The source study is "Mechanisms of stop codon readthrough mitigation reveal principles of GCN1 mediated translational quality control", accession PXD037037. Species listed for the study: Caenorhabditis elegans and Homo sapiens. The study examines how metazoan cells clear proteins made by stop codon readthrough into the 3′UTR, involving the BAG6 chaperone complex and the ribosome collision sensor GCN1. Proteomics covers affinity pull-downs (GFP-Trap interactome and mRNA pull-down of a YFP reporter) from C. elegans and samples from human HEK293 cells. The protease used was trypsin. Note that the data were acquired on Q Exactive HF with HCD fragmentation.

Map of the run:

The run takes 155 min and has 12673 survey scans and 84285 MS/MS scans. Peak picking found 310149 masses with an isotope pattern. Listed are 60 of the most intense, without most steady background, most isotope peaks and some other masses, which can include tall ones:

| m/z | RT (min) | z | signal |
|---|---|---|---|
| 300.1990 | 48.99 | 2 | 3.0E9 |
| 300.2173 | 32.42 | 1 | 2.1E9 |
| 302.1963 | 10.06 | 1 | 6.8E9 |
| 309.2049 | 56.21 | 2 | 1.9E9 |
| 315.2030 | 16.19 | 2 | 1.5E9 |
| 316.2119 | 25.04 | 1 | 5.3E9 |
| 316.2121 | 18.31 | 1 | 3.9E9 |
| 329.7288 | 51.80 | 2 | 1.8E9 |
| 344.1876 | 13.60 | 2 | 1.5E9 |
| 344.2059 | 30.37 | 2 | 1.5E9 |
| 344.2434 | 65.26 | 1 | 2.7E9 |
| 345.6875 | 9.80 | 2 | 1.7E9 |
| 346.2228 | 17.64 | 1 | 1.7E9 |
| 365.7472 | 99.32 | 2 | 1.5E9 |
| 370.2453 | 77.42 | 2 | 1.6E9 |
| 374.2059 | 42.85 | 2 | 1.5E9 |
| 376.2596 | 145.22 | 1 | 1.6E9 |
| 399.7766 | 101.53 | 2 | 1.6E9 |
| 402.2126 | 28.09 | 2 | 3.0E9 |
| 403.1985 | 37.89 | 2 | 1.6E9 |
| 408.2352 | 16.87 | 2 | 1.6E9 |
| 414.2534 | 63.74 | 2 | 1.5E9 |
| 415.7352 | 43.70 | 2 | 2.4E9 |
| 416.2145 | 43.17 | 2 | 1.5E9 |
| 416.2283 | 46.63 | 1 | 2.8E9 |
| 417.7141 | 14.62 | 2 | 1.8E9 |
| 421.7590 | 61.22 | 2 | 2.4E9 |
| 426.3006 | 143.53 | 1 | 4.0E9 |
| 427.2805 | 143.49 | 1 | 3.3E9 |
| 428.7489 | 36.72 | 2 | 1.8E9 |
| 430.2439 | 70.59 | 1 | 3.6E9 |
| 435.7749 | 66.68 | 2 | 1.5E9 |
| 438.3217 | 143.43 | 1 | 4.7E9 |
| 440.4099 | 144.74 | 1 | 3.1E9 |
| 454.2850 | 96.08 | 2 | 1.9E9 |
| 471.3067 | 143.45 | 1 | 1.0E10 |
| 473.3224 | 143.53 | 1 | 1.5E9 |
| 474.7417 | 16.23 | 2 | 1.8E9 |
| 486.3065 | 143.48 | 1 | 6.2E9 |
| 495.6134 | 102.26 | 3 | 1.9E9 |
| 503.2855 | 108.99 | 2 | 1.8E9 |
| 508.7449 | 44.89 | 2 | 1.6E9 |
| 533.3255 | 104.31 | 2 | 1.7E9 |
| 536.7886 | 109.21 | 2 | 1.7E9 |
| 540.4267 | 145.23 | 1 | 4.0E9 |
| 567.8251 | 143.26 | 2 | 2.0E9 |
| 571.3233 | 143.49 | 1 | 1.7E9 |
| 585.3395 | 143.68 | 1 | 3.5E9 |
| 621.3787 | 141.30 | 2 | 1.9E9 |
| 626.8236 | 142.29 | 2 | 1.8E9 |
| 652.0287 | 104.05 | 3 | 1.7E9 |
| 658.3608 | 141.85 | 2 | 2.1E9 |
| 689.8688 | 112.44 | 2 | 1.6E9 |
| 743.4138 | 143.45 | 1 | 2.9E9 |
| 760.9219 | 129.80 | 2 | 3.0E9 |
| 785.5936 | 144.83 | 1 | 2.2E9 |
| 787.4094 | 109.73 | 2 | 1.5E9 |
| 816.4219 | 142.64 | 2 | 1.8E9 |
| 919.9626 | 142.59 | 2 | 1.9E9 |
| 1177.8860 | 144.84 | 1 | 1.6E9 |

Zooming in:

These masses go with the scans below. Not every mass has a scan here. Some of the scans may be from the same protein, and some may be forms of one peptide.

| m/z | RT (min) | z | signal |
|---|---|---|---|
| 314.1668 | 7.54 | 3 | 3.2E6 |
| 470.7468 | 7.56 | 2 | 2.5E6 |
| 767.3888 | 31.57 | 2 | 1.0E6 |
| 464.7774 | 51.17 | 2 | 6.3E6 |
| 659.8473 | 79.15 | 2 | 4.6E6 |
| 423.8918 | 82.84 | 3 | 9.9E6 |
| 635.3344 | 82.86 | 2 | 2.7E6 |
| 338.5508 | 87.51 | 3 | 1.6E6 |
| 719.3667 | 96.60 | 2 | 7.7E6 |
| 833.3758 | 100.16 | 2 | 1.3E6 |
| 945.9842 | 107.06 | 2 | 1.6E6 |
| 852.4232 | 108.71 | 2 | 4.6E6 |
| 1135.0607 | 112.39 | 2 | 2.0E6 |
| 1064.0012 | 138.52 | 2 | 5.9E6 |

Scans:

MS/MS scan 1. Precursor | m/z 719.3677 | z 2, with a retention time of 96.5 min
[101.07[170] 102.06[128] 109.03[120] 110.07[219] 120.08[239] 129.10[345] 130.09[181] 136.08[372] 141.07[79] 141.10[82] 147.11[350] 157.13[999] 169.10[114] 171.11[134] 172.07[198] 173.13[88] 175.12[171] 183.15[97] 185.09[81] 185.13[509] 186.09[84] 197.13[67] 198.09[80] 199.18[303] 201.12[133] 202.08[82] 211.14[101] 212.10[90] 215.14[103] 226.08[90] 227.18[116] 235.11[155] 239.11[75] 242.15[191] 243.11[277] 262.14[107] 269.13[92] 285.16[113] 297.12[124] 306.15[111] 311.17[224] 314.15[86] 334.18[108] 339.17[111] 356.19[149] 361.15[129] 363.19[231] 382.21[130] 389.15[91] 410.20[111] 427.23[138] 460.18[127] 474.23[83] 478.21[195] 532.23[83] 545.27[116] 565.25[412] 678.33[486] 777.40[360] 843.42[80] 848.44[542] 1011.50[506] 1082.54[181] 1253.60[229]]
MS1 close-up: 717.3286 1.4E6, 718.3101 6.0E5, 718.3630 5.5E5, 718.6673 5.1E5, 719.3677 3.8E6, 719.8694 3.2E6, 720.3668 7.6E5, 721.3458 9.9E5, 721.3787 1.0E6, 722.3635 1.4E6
Candidate peptides: {"ALGNAYAVLSDTDK": 0.99}
From: DnaJ homolog subfamily B member 1 (dnj-1, Q17438)
Annotation: 147.11 y1 +K, 262.14 y2 +D, 363.19 y3 +T, 478.21 y4 +D, 565.25 y5 +S, 678.33 y6 +L, 777.40 y7 +V, 848.44 y8 +A, 1011.50 y9 +Y, 1082.54 y10 +A, 1253.60 y12 +GN, 185.13 b2 +AL, 242.15 b3 +G, 356.19 b4 +N, 427.23 b5 +A, 129.10 y1-H2O, 130.09 y1-NH3, 339.17 b4-NH3, 410.20 b5-NH3, 157.13 a2, 171.11 LG internal, 172.07 GN internal, 173.13 LS-CO internal, 186.09 NA internal, 201.12 LS internal, 235.11 AY internal, 243.11 GNA internal, 285.16 LGN internal, 306.15 AYA internal, 334.18 YAV internal, 136.08 imm. Y

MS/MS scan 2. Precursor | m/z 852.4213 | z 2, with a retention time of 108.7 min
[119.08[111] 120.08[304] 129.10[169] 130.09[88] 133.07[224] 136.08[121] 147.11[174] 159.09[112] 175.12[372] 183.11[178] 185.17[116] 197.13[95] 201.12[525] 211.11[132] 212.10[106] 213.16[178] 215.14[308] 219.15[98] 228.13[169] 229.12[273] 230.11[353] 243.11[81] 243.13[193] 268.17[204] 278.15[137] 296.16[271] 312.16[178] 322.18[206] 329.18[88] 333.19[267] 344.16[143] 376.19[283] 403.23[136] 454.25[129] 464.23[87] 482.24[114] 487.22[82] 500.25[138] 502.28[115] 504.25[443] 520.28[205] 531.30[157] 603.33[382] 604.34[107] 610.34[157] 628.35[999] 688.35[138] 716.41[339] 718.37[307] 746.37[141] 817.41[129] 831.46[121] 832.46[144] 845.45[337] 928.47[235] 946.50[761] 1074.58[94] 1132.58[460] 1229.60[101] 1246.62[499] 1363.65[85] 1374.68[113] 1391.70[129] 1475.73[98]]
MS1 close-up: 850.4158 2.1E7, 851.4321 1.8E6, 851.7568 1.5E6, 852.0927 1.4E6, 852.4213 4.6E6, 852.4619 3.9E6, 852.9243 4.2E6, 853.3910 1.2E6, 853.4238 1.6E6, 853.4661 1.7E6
Candidate peptides: {"EVTQNWTELVQSNR": 0.99}
From: Small-subunit processome (CELE_F27C1.6, P91280)
Annotation: 175.12 y1 +R, 376.19 y3 +SN, 504.25 y4 +Q, 603.33 y5 +V, 716.41 y6 +L, 845.45 y7 +E, 946.50 y8 +T, 1132.58 y9 +W, 1246.62 y10 +N, 1374.68 y11 +Q, 1475.73 y12 +T, 229.12 b2 +EV, 487.22 y4-NH3, 928.47 y8-H2O, 1229.60 y10-NH3, 211.11 b2-H2O, 312.16 b3-H2O, 201.12 a2, 185.17 LV-CO internal, 212.10 TQ-H2O internal, 213.16 LV internal, 215.14 EL-CO internal, 228.13 VQ internal, 230.11 TQ internal, 243.11 QN internal, 243.13 EL internal, 329.18 VTQ internal, 344.16 TQN internal, 159.09 imm. W

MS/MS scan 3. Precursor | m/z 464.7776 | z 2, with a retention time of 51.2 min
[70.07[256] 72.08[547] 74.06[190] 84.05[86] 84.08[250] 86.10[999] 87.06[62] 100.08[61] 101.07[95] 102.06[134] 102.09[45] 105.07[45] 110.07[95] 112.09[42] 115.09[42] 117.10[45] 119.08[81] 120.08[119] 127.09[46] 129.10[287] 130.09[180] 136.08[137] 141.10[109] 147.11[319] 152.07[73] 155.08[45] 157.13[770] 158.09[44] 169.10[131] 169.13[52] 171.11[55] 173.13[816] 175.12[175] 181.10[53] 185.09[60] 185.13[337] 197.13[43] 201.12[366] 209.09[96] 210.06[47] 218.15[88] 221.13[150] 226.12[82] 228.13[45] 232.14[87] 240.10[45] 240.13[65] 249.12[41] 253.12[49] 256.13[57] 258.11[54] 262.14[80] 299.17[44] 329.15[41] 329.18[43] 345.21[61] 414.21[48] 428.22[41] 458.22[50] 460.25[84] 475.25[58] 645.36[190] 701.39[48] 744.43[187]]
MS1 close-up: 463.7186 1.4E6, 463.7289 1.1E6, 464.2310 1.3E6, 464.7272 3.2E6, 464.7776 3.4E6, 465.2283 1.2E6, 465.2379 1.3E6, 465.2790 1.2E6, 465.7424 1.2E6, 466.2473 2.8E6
Candidate peptides: {"AIVGIQEAK": 0.99}
From: Small-subunit processome (CELE_F27C1.6, P91280)
Annotation: 147.11 y1 +K, 218.15 y2 +A, 475.25 y4 +QE, 645.36 y6 +GI, 744.43 y7 +V, 185.13 b2 +AI, 129.10 y1-H2O, 130.09 y1-NH3, 201.12 y2-NH3, 329.18 y3-H2O, 458.22 y4-NH3, 157.13 a2, 171.11 GI internal, 240.10 QE-H2O internal, 258.11 QE internal, 299.17 GIQ internal, 329.15 QEA internal, 428.22 GIQE internal, 72.08 imm. V, 84.05 imm. E-H2O, 84.08 imm. K-NH3, 86.10 imm. L/I, 101.07 imm. Q, 102.06 imm. E

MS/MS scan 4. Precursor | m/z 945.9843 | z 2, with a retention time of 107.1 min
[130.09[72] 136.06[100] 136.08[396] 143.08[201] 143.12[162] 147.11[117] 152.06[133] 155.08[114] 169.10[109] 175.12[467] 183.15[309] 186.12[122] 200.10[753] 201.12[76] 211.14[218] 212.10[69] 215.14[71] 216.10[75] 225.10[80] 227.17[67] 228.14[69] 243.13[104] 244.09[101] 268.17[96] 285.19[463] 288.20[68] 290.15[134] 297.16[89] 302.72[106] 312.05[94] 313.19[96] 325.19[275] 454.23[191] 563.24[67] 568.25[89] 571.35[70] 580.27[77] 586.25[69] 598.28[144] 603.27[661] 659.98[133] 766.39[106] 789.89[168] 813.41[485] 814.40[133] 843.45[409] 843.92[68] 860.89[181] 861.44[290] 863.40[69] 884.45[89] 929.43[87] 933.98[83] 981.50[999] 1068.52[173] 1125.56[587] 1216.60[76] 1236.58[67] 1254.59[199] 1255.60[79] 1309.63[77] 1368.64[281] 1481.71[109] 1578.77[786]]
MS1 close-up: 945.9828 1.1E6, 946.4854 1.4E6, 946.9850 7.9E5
Candidate peptides: {"AAGLPLNEGSPAPLPSEDR": 0.99}
From: Mitochondrial Ribosomal Protein, Large (mrpl-12, O18180)
Annotation: 175.12 y1 +R, 290.15 y2 +D, 603.27 y5 +PSE, 813.41 y7 +PL, 884.45 y8 +A, 981.50 y9 +P, 1068.52 y10 +S, 1125.56 y11 +G, 1254.59 y12 +E, 1368.64 y13 +N, 1481.71 y14 +L, 1578.77 y15 +P, 789.89 y15^2+, 143.08 b2 +AA, 200.10 b3 +G, 313.19 b4 +L, 586.25 y5-NH3, 1236.58 y12-H2O, 285.19 a4, 169.10 PA internal, 183.15 LP-CO internal, 211.14 LP internal, 228.14 LN internal, 268.17 GLP internal, 325.19 PLN internal, 454.23 PLNE internal, 598.28 PLNEGS internal

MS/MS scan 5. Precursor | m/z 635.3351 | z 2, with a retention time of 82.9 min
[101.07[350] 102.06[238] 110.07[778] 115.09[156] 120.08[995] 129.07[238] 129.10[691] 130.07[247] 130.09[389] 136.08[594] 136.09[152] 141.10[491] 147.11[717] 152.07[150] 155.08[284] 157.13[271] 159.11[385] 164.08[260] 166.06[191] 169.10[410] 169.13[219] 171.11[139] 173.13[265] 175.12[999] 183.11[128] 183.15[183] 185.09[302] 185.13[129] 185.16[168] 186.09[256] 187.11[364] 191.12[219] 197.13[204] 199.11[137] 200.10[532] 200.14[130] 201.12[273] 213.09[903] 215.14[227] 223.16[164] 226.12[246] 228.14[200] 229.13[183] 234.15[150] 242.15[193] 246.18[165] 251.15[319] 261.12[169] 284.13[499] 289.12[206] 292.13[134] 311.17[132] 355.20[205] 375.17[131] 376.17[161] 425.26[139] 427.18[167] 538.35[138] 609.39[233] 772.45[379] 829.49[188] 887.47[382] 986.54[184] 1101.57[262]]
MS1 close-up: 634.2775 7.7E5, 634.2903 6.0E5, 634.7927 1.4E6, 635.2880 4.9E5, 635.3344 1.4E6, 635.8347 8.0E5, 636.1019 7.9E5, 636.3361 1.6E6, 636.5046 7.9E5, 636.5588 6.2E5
Candidate peptides: {"APDVDYALLHR": 0.99}
From: Putative carbonic anhydrase 5 (cah-5, Q10462)
Annotation: 175.12 y1 +R, 425.26 y3 +LH, 538.35 y4 +L, 609.39 y5 +A, 772.45 y6 +Y, 887.47 y7 +D, 986.54 y8 +V, 1101.57 y9 +D, 169.10 b2 +AP, 284.13 b3 +D, 141.10 a2, 110.07 imm. H, 136.08 imm. Y

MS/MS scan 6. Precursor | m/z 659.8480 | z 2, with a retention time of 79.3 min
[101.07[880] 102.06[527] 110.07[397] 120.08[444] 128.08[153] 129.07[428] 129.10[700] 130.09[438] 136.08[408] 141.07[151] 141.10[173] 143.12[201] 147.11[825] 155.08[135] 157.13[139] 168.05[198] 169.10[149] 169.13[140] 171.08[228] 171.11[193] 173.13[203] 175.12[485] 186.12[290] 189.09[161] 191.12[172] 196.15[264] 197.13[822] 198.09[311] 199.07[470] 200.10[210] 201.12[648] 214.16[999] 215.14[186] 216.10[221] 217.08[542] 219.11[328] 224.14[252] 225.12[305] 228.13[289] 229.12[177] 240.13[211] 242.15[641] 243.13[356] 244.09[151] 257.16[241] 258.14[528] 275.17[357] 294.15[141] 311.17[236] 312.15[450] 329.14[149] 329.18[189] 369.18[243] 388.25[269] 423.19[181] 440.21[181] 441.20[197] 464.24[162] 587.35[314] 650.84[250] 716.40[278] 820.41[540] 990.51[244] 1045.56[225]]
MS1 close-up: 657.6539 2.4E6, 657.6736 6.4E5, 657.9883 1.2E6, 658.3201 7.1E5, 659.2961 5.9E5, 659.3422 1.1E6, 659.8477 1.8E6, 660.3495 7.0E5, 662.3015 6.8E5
Candidate peptides: {"QSLGIGGLESTEK": 0.90}
From: Small-subunit processome (CELE_F27C1.6, P91280)
Annotation: 147.11 y1 +K, 464.24 y4 +STE, 820.41 y8, 990.51 y10 +GI, 216.10 b2 +QS, 329.18 b3 +L, 129.10 y1-H2O, 130.09 y1-NH3, 258.14 y2-H2O, 198.09 b2-H2O, 199.07 b2-NH3, 311.17 b3-H2O, 312.15 b3-NH3, 369.18 b4-NH3, 101.07 a1, 650.84 p-H2O^2+, 228.13 GIG internal, 102.06 imm. E

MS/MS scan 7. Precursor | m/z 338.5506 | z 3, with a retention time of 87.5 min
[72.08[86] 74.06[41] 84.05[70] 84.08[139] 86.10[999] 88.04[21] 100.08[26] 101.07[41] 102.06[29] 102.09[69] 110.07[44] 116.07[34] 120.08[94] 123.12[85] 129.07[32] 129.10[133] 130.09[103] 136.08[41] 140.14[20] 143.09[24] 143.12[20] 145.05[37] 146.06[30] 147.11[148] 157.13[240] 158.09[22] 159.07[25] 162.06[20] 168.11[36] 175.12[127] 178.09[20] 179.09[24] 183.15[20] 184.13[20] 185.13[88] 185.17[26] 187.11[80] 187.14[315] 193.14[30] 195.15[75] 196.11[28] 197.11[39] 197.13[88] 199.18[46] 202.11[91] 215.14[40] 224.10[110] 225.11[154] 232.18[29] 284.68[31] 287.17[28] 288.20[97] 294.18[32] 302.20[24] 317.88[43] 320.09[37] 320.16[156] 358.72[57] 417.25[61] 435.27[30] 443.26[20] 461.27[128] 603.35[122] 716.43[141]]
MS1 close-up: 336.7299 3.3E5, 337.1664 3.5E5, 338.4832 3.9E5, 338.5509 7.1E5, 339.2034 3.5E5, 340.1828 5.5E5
Candidate peptides: {"IAIIK(cm)EIR": 0.75, "something else": 0.25}
From: Mitochondrial Ribosomal Protein, Large (mrpl-12, O18180), if the peptide is right
Annotation: 175.12 y1 +R, 288.20 y2 +I, 417.25 y3 +E, 603.35 y4 +K(cm), 716.43 y5 +I, 358.72 y5^2+, 185.13 b2 +IA, 158.09 y1-NH3, 157.13 a2, 84.05 imm. E-H2O, 86.10 imm. L/I, 102.06 imm. E

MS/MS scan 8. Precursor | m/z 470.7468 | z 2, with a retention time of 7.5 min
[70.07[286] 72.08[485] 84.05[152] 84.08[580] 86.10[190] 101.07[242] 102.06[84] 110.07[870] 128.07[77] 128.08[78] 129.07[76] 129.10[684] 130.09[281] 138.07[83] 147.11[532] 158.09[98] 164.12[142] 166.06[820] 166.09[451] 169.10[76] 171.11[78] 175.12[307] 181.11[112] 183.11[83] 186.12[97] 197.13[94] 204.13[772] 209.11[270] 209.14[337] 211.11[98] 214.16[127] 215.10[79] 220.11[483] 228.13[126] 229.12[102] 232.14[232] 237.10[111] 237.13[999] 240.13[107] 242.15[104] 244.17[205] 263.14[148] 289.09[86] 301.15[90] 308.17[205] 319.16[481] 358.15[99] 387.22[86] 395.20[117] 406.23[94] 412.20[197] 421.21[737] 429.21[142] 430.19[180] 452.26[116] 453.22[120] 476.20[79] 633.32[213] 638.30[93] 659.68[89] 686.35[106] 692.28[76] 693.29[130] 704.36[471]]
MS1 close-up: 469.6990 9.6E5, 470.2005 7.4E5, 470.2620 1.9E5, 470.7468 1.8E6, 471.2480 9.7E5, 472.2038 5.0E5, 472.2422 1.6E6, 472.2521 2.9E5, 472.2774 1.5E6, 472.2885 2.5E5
Candidate peptides: {"VHASVQN(deam)GK": 0.99}
From: EGF-like domain-containing protein C02B10.3 (C02B10.3, O44443)
Annotation: 147.11 y1 +K, 204.13 y2 +G, 319.16 y3 +N(deam), 633.32 y6 +SVQ, 704.36 y7 +A, 421.21 y8^2+ +H, 237.13 b2 +VH, 308.17 b3 +A, 395.20 b4 +S, 129.10 y1-H2O, 130.09 y1-NH3, 186.12 y2-H2O, 301.15 y3-H2O, 429.21 y4-H2O, 430.19 y4-NH3, 686.35 y7-H2O, 412.20 y8-H2O^2+, 209.14 a2, 228.13 VQ internal, 72.08 imm. V, 84.05 imm. Q-NH3, 84.08 imm. K-NH3, 101.07 imm. Q, 110.07 imm. H

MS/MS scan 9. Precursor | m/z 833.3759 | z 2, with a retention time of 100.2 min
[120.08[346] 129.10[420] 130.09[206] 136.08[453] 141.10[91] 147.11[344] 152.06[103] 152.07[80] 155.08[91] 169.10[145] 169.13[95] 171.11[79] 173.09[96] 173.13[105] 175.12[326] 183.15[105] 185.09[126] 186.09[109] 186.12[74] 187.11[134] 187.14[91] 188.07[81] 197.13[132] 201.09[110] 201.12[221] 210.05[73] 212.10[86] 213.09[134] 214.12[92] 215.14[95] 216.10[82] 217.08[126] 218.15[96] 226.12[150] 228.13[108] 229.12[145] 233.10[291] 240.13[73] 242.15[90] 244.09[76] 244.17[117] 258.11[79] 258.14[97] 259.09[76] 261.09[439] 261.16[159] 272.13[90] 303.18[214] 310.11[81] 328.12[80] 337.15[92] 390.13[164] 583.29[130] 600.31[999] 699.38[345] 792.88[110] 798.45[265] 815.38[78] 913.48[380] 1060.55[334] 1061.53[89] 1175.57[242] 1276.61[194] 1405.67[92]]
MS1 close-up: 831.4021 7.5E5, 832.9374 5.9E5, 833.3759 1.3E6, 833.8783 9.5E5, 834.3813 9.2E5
Candidate peptides: {"MEETDFDVVPAEGAR": 0.99}
From: Cullin-2 (cul-2, Q17390)
Annotation: 175.12 y1 +R, 303.18 y3 +GA, 600.31 y6 +PAE, 699.38 y7 +V, 798.45 y8 +V, 913.48 y9 +D, 1060.55 y10 +F, 1175.57 y11 +D, 1276.61 y12 +T, 1405.67 y13 +E, 261.09 b2 +ME, 390.13 b3 +E, 583.29 y6-NH3, 233.10 a2, 141.10 PA-CO internal, 169.10 PA internal, 169.13 VP-CO internal, 173.09 AE-CO internal, 197.13 VP internal, 201.09 AE internal, 217.08 TD internal, 258.11 AEG internal, 259.09 EE internal, 120.08 imm. F

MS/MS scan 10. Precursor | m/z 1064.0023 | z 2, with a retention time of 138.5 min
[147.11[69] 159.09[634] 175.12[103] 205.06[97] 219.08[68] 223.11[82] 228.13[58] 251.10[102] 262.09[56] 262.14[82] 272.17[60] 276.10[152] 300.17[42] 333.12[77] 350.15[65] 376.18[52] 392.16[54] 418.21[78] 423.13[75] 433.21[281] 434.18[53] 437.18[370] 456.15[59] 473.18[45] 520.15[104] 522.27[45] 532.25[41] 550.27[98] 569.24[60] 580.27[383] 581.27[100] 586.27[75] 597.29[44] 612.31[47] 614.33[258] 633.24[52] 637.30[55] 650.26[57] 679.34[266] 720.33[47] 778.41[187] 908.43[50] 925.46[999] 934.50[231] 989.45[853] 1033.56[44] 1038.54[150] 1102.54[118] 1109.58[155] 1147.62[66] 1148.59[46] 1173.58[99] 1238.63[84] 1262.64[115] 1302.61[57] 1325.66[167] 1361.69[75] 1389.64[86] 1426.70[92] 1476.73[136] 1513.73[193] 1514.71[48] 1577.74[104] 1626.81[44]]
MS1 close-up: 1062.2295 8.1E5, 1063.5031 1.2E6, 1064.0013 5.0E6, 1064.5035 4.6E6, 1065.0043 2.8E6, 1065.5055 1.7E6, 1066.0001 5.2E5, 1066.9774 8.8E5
Candidate peptides: {"SYWLSTSEAIPMM(ox)PVNER": 0.55, "SYWLSTSEAIPM(ox)MPVNER": 0.40}
These differ only in where the modification sits.
From: Collagen alpha-2(IV) chain (let-2, P17140)
Annotation (best match): 175.12 y1 +R, 418.21 y3 +NE, 614.33 y5 +PV, 989.45 y8 +PMM(ox), 1102.54 y9 +I, 1173.58 y10 +A, 1302.61 y11 +E, 1389.64 y12 +S, 1577.74 y14 +ST, 251.10 b2 +SY, 437.18 b3 +W, 550.27 b4 +L, 637.30 b5 +S, 597.29 y5-NH3, 925.46 y8-CH4SO, 1038.54 y9-CH4SO, 1109.58 y10-CH4SO, 1238.63 y11-CH4SO, 1325.66 y12-CH4SO, 1426.70 y13-CH4SO, 1513.73 y14-CH4SO, 1626.81 y15-CH4SO, 532.25 b4-H2O, 720.33 b6-H2O, 223.11 a2, 522.27 a4, 159.09 imm. W

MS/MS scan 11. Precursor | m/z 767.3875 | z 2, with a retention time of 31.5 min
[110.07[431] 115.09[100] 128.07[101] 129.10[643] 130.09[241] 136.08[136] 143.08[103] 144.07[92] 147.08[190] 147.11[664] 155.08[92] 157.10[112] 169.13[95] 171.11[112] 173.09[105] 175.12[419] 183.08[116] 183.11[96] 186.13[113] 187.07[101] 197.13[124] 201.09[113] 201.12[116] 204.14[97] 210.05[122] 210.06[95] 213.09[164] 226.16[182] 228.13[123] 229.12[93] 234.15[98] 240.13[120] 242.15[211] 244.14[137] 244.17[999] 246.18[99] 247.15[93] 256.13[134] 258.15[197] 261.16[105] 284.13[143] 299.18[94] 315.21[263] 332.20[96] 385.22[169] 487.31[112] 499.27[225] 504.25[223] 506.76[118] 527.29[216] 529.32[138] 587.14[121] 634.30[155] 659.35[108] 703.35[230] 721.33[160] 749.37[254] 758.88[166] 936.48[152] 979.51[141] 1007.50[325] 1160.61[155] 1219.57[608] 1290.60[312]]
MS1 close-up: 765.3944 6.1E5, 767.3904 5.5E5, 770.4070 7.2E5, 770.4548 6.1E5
Candidate peptides: {"RVENPPENAPDAPK": 0.90}
From: peptidylprolyl isomerase (cyn-15, Q9U1Q3)
Annotation: 147.11 y1 +K, 244.17 y2 +P, 315.21 y3 +A, 527.29 y5 +PD, 385.22 b3 +RVE, 499.27 b4 +N, 1007.50 b9, 504.25 b9^2+, 1219.57 b11 +PD, 1290.60 b12 +A, 129.10 y1-H2O, 130.09 y1-NH3, 226.16 y2-H2O, 758.88 p-NH3^2+, 284.13 APD internal

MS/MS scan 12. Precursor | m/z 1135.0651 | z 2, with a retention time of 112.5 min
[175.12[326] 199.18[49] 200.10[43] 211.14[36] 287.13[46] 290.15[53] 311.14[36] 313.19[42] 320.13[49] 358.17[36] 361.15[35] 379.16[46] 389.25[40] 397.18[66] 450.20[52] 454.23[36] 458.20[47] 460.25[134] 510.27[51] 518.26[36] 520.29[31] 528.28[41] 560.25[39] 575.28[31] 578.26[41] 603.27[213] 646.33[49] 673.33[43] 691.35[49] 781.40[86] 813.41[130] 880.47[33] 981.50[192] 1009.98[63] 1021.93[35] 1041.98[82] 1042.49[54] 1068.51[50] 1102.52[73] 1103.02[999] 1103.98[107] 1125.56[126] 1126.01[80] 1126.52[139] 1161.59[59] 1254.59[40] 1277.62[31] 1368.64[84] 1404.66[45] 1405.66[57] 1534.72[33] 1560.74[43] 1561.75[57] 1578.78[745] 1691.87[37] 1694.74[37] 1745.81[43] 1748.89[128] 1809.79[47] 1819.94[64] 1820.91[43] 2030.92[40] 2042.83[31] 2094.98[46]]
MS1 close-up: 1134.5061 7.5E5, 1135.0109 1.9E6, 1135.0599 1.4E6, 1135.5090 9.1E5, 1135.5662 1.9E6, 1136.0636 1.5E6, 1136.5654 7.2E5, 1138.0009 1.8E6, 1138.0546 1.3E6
Relative to scan 4, this peptide measures about 378.16 Da heavier. The peaks in common include scan 4's y5, y7, y9, y10, y11, y12, y13 and y15. Shifted by that mass: scan 4's b3 to 578.26 (b6 here), b4 to 691.35 (b7 here).
Candidate peptides: {"YSQAAGLPLNEGSPAPLPSEDR": 0.99}
From: Mitochondrial Ribosomal Protein, Large (mrpl-12, O18180)
Annotation: 175.12 y1 +R, 290.15 y2 +D, 603.27 y5 +PSE, 813.41 y7 +PL, 981.50 y9 +PA, 1068.51 y10 +S, 1125.56 y11 +G, 1254.59 y12 +E, 1368.64 y13 +N, 1578.78 y15 +PL, 1691.87 y16 +L, 1748.89 y17 +G, 1819.94 y18 +A, 379.16 b3 +YSQ, 450.20 b4 +A, 578.26 b6 +AG, 691.35 b7 +L, 2094.98 b21, 1560.74 y15-H2O, 1561.75 y15-NH3, 361.15 b3-H2O, 560.25 b6-H2O, 673.33 b7-H2O, 1126.52 p-NH3^2+, 200.10 QA internal, 211.14 LP internal, 287.13 SQA internal, 313.19 AAGL internal, 358.17 SQAA internal, 454.23 PLNE internal

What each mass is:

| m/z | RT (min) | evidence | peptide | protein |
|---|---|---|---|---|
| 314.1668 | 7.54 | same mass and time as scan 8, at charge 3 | VHASVQN(deam)GK | C02B10.3 |
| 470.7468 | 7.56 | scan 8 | VHASVQN(deam)GK | C02B10.3 |
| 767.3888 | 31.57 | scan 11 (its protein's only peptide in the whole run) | RVENPPENAPDAPK | cyn-15 (rests on one peptide) |
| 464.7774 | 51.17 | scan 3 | AIVGIQEAK | Small-subunit processome (P91280) |
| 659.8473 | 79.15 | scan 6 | QSLGIGGLESTEK | Small-subunit processome (P91280) |
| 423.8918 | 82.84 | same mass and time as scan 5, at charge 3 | APDVDYALLHR | cah-5 |
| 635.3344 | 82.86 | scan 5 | APDVDYALLHR | cah-5 |
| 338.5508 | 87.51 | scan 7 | IAIIK(cm)EIR (uncertain) | mrpl-12, if the peptide is right |
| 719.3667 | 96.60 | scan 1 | ALGNAYAVLSDTDK | dnj-1 |
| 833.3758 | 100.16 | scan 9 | MEETDFDVVPAEGAR | cul-2 |
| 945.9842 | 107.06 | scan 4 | AAGLPLNEGSPAPLPSEDR | mrpl-12 |
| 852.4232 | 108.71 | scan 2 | EVTQNWTELVQSNR | Small-subunit processome (P91280) |
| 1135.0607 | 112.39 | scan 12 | YSQAAGLPLNEGSPAPLPSEDR | mrpl-12 |
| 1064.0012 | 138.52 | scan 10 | SYWLSTSEAIPMM(ox)PVNER (site uncertain) | let-2 |

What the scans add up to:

- Scans 2, 3 and 6: 3 peptides of Small-subunit processome (CELE_F27C1.6, P91280). These scans cover residues 59-71, 120-133 and 187-195 of its 647 residues.
- Scans 4 and 12: 2 peptides of Mitochondrial Ribosomal Protein, Large (mrpl-12, O18180). These scans cover residues 19-40 of its 173 residues. Scan 7 may belong here too.